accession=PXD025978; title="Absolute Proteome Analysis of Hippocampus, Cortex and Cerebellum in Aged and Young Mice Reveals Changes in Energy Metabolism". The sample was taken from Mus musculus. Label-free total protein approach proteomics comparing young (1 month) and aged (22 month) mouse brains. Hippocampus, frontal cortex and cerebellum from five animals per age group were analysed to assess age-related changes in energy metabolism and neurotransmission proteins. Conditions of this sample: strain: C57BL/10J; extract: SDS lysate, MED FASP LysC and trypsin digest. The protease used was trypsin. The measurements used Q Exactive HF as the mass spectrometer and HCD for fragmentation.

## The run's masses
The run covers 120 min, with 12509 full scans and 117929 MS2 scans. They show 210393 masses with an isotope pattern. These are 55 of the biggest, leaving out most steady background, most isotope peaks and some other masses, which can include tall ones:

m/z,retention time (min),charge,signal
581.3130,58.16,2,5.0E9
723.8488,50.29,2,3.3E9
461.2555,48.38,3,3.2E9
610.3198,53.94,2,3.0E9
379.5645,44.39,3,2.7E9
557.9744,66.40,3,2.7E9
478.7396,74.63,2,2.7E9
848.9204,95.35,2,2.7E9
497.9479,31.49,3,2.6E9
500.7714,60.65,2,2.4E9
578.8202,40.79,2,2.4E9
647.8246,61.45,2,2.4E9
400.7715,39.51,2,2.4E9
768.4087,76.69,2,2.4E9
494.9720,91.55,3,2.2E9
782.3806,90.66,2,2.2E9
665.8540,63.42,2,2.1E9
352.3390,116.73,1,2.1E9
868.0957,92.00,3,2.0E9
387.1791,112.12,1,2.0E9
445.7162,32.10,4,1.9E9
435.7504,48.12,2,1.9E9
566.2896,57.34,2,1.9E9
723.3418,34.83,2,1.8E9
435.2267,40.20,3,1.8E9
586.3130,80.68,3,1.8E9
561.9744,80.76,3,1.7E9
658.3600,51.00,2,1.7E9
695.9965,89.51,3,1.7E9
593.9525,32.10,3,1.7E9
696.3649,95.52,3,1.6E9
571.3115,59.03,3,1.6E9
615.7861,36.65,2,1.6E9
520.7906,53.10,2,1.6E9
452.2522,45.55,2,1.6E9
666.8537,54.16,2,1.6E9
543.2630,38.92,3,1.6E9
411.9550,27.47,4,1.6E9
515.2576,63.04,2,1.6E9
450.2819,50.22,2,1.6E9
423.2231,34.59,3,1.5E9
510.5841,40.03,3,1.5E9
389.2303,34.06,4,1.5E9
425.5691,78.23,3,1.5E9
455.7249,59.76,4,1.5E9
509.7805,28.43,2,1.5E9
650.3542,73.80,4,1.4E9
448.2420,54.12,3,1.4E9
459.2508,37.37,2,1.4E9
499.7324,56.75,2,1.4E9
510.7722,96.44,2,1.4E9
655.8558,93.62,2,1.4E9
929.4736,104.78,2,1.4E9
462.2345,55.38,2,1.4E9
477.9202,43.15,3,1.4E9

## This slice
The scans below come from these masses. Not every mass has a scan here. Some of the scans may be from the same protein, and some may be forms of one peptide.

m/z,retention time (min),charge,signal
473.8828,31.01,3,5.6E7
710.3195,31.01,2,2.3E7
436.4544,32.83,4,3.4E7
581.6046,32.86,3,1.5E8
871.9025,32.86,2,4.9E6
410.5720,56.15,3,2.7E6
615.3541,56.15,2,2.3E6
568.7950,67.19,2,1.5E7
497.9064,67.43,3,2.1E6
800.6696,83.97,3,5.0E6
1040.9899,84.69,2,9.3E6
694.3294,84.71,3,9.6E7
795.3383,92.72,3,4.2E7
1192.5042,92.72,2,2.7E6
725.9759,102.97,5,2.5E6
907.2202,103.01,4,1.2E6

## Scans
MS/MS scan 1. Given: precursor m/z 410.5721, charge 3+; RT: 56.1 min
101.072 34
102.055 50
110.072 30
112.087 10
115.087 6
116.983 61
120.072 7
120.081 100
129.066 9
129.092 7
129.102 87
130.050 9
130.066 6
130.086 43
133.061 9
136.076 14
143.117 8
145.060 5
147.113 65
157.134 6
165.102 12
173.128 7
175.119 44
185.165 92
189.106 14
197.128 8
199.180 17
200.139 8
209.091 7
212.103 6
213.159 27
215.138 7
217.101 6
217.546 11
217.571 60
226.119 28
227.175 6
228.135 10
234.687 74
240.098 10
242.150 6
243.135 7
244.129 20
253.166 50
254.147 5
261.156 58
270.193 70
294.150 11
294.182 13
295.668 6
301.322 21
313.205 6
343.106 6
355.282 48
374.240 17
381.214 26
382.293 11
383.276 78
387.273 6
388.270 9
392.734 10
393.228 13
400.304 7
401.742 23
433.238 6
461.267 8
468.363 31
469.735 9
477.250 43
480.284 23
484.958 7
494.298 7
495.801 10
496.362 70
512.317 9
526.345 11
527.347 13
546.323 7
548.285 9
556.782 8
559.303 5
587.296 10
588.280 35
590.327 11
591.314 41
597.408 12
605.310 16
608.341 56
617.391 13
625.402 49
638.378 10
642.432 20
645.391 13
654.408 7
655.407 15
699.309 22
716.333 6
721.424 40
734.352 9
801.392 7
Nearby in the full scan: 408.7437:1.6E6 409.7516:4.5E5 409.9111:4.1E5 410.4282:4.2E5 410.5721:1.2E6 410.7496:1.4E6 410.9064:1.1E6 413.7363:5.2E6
Peptide: LRIIEQCLNK
Estimated probability: 0.99
What each peak is:
  147.11 y1
  261.16 y2
  374.24 y3
  477.25 y4
  605.31 y5
  734.35 y6
  270.19 b2
  383.28 b3
  496.36 b4
  625.40 b5
  313.21 b5^2
  129.10 y1-H2O
  130.09 y1-NH3
  244.13 y2-NH3
  588.28 y5-NH3
  716.33 y6-H2O
  253.17 b2-NH3
  355.28 a3
  468.36 a4
  597.41 a5
  512.32 internal RIIE
  101.07 Q immonium
  102.06 E immonium
  112.09 R-NH3 immonium

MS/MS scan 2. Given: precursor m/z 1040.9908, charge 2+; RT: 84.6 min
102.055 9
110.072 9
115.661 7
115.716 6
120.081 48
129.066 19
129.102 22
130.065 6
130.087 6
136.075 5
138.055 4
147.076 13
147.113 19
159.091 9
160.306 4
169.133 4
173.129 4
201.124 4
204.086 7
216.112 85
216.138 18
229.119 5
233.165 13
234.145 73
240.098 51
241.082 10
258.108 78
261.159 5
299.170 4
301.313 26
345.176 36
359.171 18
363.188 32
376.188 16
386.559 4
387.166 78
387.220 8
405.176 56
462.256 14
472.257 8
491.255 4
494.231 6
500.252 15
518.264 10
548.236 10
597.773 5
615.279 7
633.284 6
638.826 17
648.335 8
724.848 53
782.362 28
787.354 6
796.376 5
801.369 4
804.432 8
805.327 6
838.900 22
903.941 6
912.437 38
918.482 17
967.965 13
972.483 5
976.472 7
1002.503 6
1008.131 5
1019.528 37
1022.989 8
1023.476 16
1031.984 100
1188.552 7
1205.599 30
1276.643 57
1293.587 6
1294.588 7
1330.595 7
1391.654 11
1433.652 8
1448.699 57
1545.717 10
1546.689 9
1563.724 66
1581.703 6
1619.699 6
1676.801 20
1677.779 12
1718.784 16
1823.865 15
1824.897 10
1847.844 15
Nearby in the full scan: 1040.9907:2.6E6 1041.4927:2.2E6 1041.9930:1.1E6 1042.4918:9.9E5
Peptide: EQFLDGDAWTNRWVESK
Estimated probability: 0.99
What each peak is:
  147.11 y1
  234.15 y2
  363.19 y3
  462.26 y4
  648.34 y5
  804.43 y6
  918.48 y7
  1019.53 y8
  1205.60 y9
  1276.64 y10
  638.83 y10^2
  1391.65 y11
  1448.70 y12
  724.85 y12^2
  1563.72 y13
  782.36 y13^2
  1676.80 y14
  838.90 y14^2
  1823.87 y15
  912.44 y15^2
  976.47 y16^2
  258.11 b2
  405.18 b3
  518.26 b4
  633.28 b5
  805.33 b7
  1433.65 b12
  1619.70 b13
  1718.78 b14
  1847.84 b15
  129.10 y1-H2O
  130.09 y1-NH3
  216.14 y2-H2O
  345.18 y3-H2O
  1002.50 y8-NH3
  1545.72 y13-H2O
  1546.69 y13-NH3
  903.94 y15-NH3^2
  967.97 y16-NH3^2
  240.10 b2-H2O
  241.08 b2-NH3
  387.17 b3-H2O
  500.25 b4-H2O
  615.28 b5-H2O
  801.37 b13-H2O^2
  102.06 a1
  1031.98 precursor-H2O^2
  201.12 internal LD-CO
  229.12 internal LD
  233.17 internal FL-CO
  261.16 internal FL
  359.17 internal AWT
  376.19 internal FLD
  120.08 F immonium
  159.09 W immonium

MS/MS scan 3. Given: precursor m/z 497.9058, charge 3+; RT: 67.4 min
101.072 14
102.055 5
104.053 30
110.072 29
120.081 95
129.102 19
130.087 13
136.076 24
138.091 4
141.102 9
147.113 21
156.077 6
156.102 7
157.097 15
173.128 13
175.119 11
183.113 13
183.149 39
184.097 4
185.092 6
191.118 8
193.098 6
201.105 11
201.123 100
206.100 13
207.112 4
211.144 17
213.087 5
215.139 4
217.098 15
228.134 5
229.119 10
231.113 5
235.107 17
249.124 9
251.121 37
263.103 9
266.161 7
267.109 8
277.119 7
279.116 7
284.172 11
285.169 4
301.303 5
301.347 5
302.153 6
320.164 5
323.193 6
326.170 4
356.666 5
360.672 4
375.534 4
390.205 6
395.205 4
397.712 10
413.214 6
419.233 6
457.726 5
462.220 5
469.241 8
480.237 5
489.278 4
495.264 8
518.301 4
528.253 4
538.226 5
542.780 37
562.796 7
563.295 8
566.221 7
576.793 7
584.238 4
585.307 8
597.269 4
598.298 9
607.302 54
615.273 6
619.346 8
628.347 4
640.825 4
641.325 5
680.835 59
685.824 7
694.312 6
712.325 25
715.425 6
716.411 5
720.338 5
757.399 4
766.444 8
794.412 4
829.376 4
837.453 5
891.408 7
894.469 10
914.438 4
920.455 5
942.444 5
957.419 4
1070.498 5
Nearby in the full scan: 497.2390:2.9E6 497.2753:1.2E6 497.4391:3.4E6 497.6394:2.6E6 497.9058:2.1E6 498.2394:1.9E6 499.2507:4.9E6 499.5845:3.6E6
Peptide: MFEFYERVSGAR
Estimated probability: 0.99
What each peak is:
  175.12 y1
  390.21 y4
  489.28 y5
  323.19 y6^2
  469.24 y8^2
  542.78 y9^2
  607.30 y10^2
  680.84 y11^2
  279.12 b2
  285.17 y3-H2O
  628.35 y6-NH3
  757.40 y7-NH3
  920.46 y8-NH3
  598.30 y10-H2O^2
  615.27 b10-NH3^2
  251.12 a2
  102.06 E immonium
  104.05 M immonium
  120.08 F immonium
  136.08 Y immonium

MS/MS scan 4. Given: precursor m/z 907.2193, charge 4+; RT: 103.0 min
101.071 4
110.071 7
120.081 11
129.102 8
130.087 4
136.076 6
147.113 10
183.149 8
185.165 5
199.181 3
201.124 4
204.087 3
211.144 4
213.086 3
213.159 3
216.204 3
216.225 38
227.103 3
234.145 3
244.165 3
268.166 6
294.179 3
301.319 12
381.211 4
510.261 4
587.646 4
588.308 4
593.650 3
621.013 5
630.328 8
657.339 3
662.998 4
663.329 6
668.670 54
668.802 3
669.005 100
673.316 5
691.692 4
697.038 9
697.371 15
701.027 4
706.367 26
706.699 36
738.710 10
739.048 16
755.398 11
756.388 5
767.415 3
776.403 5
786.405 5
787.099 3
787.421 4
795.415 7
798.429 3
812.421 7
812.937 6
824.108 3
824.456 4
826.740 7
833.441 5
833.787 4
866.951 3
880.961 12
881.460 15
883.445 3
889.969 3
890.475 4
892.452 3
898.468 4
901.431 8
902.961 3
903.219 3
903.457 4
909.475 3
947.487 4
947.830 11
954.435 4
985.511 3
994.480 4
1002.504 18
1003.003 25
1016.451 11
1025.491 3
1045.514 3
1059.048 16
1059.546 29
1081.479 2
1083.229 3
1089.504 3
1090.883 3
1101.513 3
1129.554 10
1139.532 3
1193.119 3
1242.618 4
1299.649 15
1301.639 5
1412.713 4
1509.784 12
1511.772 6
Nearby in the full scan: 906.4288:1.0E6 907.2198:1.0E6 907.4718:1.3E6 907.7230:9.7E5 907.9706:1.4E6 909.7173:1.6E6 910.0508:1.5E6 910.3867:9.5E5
Peptide: VSGARMHAAYIRPGGVHQDLPLGLLDDIYEFSK
Estimated probability: 0.99
What each peak is:
  147.11 y1
  234.15 y2
  381.21 y3
  510.26 y4
  673.32 y5
  786.41 y6
  901.43 y7
  1016.45 y8
  1129.55 y9
  1242.62 y10
  1299.65 y11
  1412.71 y12
  1509.78 y13
  755.40 y13^2
  657.34 b12^2
  812.42 b16^2
  880.96 b17^2
  587.65 b17^3
  630.33 b18^3
  1002.50 b19^2
  668.67 b19^3
  1059.05 b20^2
  706.37 b20^3
  738.71 b21^3
  776.40 b22^3
  795.42 b23^3
  947.49 b27^3
  129.10 y1-H2O
  130.09 y1-NH3
  697.37 b13-NH3^2
  902.96 precursor-NH3^4
  268.17 internal PLG
  101.07 Q immonium
  110.07 H immonium
  120.08 F immonium
  136.08 Y immonium
  669.01 b19^3 13C
  706.70 b20^3 13C
  739.05 b21^3 13C
  881.46 b17^2 13C
  903.22 precursor-NH3^4 13C
  947.83 b27^3 13C
  1003.00 b19^2 13C
  1059.55 b20^2 13C

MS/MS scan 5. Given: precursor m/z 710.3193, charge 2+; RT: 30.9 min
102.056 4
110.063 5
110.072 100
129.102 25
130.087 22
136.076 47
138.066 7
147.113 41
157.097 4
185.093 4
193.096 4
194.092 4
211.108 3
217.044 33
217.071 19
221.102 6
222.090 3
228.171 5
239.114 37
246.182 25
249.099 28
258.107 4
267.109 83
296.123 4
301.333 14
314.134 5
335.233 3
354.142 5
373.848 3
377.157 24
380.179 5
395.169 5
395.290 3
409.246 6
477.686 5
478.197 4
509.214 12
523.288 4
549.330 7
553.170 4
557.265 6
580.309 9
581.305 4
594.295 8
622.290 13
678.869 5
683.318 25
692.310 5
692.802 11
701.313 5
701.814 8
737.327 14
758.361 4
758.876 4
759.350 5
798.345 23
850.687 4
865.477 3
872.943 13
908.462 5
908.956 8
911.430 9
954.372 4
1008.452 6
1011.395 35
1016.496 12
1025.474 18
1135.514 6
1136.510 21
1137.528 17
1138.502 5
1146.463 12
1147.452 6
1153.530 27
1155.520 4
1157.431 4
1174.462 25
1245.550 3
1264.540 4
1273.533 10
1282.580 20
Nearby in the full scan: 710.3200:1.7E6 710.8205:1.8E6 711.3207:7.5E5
Peptide: HEQNIDCGGGYVK
Estimated probability: 0.99
What each peak is:
  147.11 y1
  246.18 y2
  409.25 y3
  523.29 y5
  580.31 y6
  683.32 y7
  798.35 y8
  911.43 y9
  1025.47 y10
  1153.53 y11
  1282.58 y12
  267.11 b2
  395.17 b3
  509.21 b4
  622.29 b5
  737.33 b6
  954.37 b9
  477.69 b9^2
  1011.40 b10
  1174.46 b11
  1273.53 b12
  129.10 y1-H2O
  130.09 y1-NH3
  228.17 y2-H2O
  1008.45 y10-NH3
  1135.51 y11-H2O
  1136.51 y11-NH3
  249.10 b2-H2O
  377.16 b3-H2O
  1157.43 b11-NH3
  239.11 a2
  1146.46 a11
  701.31 precursor-H2O^2
  701.81 precursor-NH3^2
  258.11 internal EQ
  102.06 E immonium
  110.07 H immonium
  136.08 Y immonium

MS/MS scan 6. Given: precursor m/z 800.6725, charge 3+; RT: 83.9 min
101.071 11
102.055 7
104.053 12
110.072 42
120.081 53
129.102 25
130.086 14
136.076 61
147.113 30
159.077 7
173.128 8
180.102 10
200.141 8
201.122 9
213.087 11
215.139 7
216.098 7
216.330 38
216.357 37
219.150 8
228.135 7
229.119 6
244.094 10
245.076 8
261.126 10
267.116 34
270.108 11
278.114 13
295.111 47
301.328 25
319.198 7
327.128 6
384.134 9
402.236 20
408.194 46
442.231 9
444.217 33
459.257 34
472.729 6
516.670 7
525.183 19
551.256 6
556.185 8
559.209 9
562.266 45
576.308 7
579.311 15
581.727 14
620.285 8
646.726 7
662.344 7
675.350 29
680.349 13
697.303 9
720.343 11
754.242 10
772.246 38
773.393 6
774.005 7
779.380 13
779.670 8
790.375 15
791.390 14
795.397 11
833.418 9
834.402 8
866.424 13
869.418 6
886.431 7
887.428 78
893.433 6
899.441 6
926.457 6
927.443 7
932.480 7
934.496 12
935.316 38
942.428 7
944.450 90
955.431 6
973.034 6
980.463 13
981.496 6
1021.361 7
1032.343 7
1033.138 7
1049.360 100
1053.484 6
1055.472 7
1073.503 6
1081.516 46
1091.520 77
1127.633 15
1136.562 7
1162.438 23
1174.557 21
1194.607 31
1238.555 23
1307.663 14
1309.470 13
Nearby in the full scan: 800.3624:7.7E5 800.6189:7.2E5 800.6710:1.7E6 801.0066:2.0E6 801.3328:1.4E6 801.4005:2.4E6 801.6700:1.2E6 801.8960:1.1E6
Peptide: DMHGDSEYNIM[Oxidation]FGPDICGPGTK
Estimated probability: 0.99
What each peak is:
  147.11 y1
  402.24 y4
  459.26 y5
  562.27 y6
  675.35 y7
  790.38 y8
  887.43 y9
  444.22 y9^2
  944.45 y10
  472.73 y10^2
  1091.52 y11
  1238.56 y12
  384.13 b3
  556.19 b5
  772.25 b7
  935.32 b8
  1049.36 b9
  525.18 b9^2
  1162.44 b10
  581.73 b10^2
  1309.47 b11
  129.10 y1-H2O
  130.09 y1-NH3
  442.23 y5-NH3
  869.42 y9-H2O
  1073.50 y11-H2O
  1174.56 y12-CH4SO
  754.24 b7-H2O
  1032.34 b9-NH3
  516.67 b9-NH3^2
  646.73 b11-NH3^2
  1021.36 a9
  159.08 internal GT
  200.14 internal NI-CO
  201.12 internal DI-CO
  213.09 internal PD
  228.14 internal NI
  229.12 internal DI
  261.13 internal IM[Oxidation]
  267.12 internal M[Oxidation]F-CO
  270.11 internal GPD
  278.11 internal YN
  295.11 internal M[Oxidation]F
  408.19 internal IM[Oxidation]F
  102.06 E immonium
  104.05 M immonium
  110.07 H immonium
  120.08 F immonium
  136.08 Y immonium

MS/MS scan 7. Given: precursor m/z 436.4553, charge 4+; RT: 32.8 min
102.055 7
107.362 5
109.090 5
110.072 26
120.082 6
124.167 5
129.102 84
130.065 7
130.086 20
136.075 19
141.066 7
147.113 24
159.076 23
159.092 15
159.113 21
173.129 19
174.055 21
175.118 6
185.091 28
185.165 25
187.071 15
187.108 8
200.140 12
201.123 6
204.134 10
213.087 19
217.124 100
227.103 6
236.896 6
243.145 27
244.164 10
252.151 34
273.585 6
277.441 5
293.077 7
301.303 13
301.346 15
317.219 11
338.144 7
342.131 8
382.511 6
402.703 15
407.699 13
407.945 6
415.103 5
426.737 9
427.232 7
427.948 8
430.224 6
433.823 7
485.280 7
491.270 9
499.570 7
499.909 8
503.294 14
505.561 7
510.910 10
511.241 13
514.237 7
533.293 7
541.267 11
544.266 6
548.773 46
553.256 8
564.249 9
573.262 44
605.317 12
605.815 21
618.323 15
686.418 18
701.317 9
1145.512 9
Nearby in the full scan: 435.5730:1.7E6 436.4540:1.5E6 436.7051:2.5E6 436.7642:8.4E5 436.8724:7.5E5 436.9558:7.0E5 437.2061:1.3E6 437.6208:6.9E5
Peptide: DPDAAKPEDWDERAK
Estimated probability: 0.90
What each peak is:
  147.11 y1
  503.29 y4
  252.15 y4^2
  618.32 y5
  402.70 y6^2
  1145.51 y9
  573.26 y9^2
  382.51 y9^3
  510.91 y13^3
  407.70 y14^4
  213.09 b2
  129.10 y1-H2O
  130.09 y1-NH3
  200.14 y2-H2O
  201.12 y2-NH3
  485.28 y4-H2O
  243.15 y4-H2O^2
  185.09 a2
  342.13 internal PED
  102.06 E immonium
  159.09 W immonium
  511.24 y13^3 13C

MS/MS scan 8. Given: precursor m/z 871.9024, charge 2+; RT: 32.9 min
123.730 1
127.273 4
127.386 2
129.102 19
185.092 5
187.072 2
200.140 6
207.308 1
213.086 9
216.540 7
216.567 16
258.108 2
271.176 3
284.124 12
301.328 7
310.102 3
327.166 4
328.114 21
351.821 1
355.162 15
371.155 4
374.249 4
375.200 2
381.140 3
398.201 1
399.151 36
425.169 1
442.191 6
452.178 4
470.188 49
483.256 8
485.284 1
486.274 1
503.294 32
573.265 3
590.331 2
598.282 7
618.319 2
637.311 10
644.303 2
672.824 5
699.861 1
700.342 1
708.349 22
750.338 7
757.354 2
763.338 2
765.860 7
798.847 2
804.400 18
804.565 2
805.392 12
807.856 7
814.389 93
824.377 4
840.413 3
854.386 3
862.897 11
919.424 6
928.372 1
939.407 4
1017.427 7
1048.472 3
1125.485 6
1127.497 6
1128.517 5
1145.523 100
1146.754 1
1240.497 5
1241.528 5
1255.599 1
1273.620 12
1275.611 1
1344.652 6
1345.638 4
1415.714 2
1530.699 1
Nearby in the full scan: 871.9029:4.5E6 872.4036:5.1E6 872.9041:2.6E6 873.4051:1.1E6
The same neutral mass as scan 7, at another charge and at about the same time. Shared peaks include that scan's b2, y4, y5, y9 and y9^2.
Peptide: DPDAAKPEDWDERAK
Estimated probability: 0.99
What each peak is:
  374.25 y3
  503.29 y4
  618.32 y5
  804.40 y6
  919.42 y7
  1048.47 y8
  1145.52 y9
  573.27 y9^2
  1273.62 y10
  637.31 y10^2
  1344.65 y11
  672.82 y11^2
  708.35 y12^2
  1530.70 y13
  765.86 y13^2
  814.39 y14^2
  213.09 b2
  328.11 b3
  399.15 b4
  470.19 b5
  598.28 b6
  824.38 b8
  939.41 b9
  1125.49 b10
  1240.50 b11
  763.34 b13^2
  798.85 b14^2
  129.10 y1-H2O
  200.14 y2-H2O
  485.28 y4-H2O
  486.27 y4-NH3
  1127.50 y9-H2O
  1255.60 y10-H2O
  757.35 y13-NH3^2
  805.39 y14-H2O^2
  310.10 b3-H2O
  381.14 b4-H2O
  452.18 b5-H2O
  185.09 a2
  371.16 a4
  442.19 a5
  862.90 precursor-H2O^2
  187.07 internal DA
  258.11 internal DAA
  271.18 internal AAK
  284.12 internal PDA
  355.16 internal PDAA
  483.26 internal PDAAK

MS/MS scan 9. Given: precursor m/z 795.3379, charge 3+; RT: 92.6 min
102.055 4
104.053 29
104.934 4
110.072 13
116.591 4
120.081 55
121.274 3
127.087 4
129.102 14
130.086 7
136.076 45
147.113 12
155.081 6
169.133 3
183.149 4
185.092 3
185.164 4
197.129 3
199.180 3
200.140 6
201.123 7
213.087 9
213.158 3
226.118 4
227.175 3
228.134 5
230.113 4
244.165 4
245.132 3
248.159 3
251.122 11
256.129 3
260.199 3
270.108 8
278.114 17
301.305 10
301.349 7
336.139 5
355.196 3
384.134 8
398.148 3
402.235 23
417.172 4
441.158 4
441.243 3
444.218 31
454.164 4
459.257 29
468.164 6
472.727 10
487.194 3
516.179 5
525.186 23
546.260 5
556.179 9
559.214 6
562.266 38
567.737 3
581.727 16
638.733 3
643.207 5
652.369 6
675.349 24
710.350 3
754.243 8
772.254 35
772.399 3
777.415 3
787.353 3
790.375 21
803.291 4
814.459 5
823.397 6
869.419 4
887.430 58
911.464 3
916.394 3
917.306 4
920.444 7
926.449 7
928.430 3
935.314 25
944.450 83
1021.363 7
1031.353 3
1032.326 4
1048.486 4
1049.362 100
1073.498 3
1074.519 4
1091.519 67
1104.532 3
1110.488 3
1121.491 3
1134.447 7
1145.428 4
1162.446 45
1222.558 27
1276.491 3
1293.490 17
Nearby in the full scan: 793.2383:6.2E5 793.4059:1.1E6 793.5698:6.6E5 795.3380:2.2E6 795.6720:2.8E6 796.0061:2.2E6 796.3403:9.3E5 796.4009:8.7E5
Against scan 6, the neutral mass is about 16.00 Da lighter. Shared peaks include scan 6's y6, y7, y8, y9, y9^2, y10, y10^2 and y11. Moved by the same mass: that scan's b11 to 1293.49, y12 to 1222.56.
Peptide: DMHGDSEYNIMFGPDICGPGTK
Estimated probability: 0.99
What each peak is:
  147.11 y1
  248.16 y2
  402.24 y4
  459.26 y5
  562.27 y6
  675.35 y7
  790.38 y8
  887.43 y9
  444.22 y9^2
  944.45 y10
  472.73 y10^2
  1091.52 y11
  546.26 y11^2
  1222.56 y12
  384.13 b3
  441.16 b4
  556.18 b5
  643.21 b6
  772.25 b7
  935.31 b8
  468.16 b8^2
  1049.36 b9
  525.19 b9^2
  1162.45 b10
  581.73 b10^2
  1293.49 b11
  129.10 y1-H2O
  130.09 y1-NH3
  441.24 y5-H2O
  869.42 y9-H2O
  754.24 b7-H2O
  917.31 b8-H2O
  1031.35 b9-H2O
  516.18 b9-H2O^2
  1145.43 b10-NH3
  638.73 b11-NH3^2
  1021.36 a9
  1134.45 a10
  127.09 internal GP-CO
  155.08 internal GP
  185.09 internal PD-CO
  200.14 internal NI-CO
  213.09 internal PD
  228.13 internal NI
  245.13 internal IM
  256.13 internal PGT
  270.11 internal GPD
  278.11 internal YN
  336.14 internal MFG
  102.06 E immonium
  104.05 M immonium
  110.07 H immonium
  120.08 F immonium
  136.08 Y immonium

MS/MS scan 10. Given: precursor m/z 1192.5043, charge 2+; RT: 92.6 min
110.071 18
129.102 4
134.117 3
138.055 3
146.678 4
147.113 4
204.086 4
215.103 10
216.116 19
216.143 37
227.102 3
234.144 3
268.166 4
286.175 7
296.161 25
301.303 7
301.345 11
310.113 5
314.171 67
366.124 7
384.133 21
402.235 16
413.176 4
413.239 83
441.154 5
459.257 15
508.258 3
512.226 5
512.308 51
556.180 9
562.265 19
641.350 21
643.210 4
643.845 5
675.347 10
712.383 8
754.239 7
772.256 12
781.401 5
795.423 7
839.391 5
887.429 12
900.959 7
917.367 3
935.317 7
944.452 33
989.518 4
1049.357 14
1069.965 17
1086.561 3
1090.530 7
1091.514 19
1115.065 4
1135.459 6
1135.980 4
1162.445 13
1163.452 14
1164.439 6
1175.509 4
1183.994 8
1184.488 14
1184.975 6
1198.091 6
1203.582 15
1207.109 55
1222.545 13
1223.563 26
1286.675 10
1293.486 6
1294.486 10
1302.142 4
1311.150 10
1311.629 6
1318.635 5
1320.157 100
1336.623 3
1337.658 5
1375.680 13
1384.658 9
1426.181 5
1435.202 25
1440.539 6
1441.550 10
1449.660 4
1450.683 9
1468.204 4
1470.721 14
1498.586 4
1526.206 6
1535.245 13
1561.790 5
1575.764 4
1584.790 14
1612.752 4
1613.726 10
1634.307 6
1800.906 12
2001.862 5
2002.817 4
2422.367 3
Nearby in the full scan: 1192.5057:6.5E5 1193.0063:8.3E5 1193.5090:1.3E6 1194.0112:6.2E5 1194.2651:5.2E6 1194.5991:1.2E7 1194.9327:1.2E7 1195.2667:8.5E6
The same neutral mass as scan 9, in a different charge state and at about the same time. Recurring here: that scan's y4, y5, y6, y7, y9, y10, y11 and y12.
Peptide: DMHGDSEYNIMFGPDICGPGTK
Estimated probability: 0.99
What each peak is:
  147.11 y1
  402.24 y4
  459.26 y5
  562.27 y6
  675.35 y7
  887.43 y9
  944.45 y10
  1091.51 y11
  1222.55 y12
  1449.66 y14
  1612.75 y15
  384.13 b3
  441.15 b4
  556.18 b5
  643.21 b6
  772.26 b7
  935.32 b8
  1049.36 b9
  1162.45 b10
  1293.49 b11
  1440.54 b12
  129.10 y1-H2O
  1318.64 y13-NH3
  366.12 b3-H2O
  754.24 b7-H2O
  1183.99 precursor-NH3^2
  310.11 internal HGD
  110.07 H immonium
  1163.45 b10 13C
  1184.49 precursor-NH3^2 13C

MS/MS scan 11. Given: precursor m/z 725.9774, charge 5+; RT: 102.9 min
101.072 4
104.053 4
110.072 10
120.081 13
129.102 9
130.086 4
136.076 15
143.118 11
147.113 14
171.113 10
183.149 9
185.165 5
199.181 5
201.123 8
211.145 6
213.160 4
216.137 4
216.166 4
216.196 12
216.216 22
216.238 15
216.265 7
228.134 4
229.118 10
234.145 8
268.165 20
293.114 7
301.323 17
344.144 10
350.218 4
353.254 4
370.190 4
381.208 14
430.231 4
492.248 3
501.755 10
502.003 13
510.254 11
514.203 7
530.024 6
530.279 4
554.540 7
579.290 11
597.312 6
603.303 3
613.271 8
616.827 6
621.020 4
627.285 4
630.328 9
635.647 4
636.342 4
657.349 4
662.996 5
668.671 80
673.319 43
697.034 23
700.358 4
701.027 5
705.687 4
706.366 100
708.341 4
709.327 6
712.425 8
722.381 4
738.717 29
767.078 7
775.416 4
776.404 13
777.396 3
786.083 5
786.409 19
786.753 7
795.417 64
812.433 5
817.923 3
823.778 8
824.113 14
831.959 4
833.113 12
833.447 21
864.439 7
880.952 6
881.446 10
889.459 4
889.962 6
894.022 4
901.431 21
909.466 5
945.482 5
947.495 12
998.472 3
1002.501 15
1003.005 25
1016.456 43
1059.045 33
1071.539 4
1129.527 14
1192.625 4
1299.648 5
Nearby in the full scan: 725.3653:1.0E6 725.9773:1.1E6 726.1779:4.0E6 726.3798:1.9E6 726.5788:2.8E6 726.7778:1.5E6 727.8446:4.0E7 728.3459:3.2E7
The same neutral mass as scan 4, in a different charge state and at about the same time. The peaks in common include scan 4's y2, y3, y4, y5, y6, y7, y8 and y11.
Peptide: VSGARMHAAYIRPGGVHQDLPLGLLDDIYEFSK
Estimated probability: 0.99
What each peak is:
  147.11 y1
  234.15 y2
  381.21 y3
  510.25 y4
  673.32 y5
  786.41 y6
  901.43 y7
  1016.46 y8
  1299.65 y11
  370.19 b7^2
  881.45 b9
  657.35 b12^2
  812.43 b16^2
  880.95 b17^2
  630.33 b18^3
  1002.50 b19^2
  668.67 b19^3
  1059.05 b20^2
  706.37 b20^3
  738.72 b21^3
  776.40 b22^3
  1192.63 b23^2
  795.42 b23^3
  833.11 b24^3
  947.50 b27^3
  129.10 y1-H2O
  130.09 y1-NH3
  492.25 y4-H2O
  1071.54 y19-NH3^2
  216.14 a3
  722.38 precursor-H2O^5
  143.12 internal LG-CO
  171.11 internal LG
  183.15 internal LP-CO
  201.12 internal DL-CO
  211.15 internal LP
  229.12 internal DL
  268.17 internal PLG
  293.11 internal YE
  344.14 internal LDD
  101.07 Q immonium
  104.05 M immonium
  110.07 H immonium
  120.08 F immonium
  136.08 Y immonium
  833.45 b24^3 13C
  1003.01 b19^2 13C

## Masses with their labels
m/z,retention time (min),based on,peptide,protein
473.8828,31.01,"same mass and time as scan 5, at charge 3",HEQNIDCGGGYVK,Calr
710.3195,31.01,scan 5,HEQNIDCGGGYVK,Calr
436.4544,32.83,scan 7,DPDAAKPEDWDERAK,Calr
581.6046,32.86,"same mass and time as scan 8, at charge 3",DPDAAKPEDWDERAK,Calr
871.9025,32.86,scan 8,DPDAAKPEDWDERAK,Calr
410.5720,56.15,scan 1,LRIIEQCLNK,Ndufs2
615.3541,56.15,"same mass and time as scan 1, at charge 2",LRIIEQCLNK,Ndufs2
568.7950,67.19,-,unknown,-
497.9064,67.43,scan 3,MFEFYERVSGAR,Ndufs2
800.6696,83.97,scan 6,DMHGDSEYNIM[Oxidation]FGPDICGPGTK,Calr
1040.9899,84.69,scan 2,EQFLDGDAWTNRWVESK,Calr
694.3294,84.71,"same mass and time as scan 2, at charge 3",EQFLDGDAWTNRWVESK,Calr
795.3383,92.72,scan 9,DMHGDSEYNIMFGPDICGPGTK,Calr
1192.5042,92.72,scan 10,DMHGDSEYNIMFGPDICGPGTK,Calr
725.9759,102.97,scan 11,VSGARMHAAYIRPGGVHQDLPLGLLDDIYEFSK,Ndufs2
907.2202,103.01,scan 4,VSGARMHAAYIRPGGVHQDLPLGLLDDIYEFSK,Ndufs2

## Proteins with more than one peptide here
- Scans 1, 3, 4 and 11: 3 peptides of NADH dehydrogenase [ubiquinone] iron-sulfur protein 2, mitochondrial (Ndufs2, Q91WD5). These scans cover residues 210-249 and 341-350 of its 463 residues.
- Scans 2, 5, 6, 7, 8, 9 and 10: 4 peptides of Calreticulin (Calr, P14211). These scans cover residues 25-41, 99-111, 121-142 and 210-224 of its 416 residues.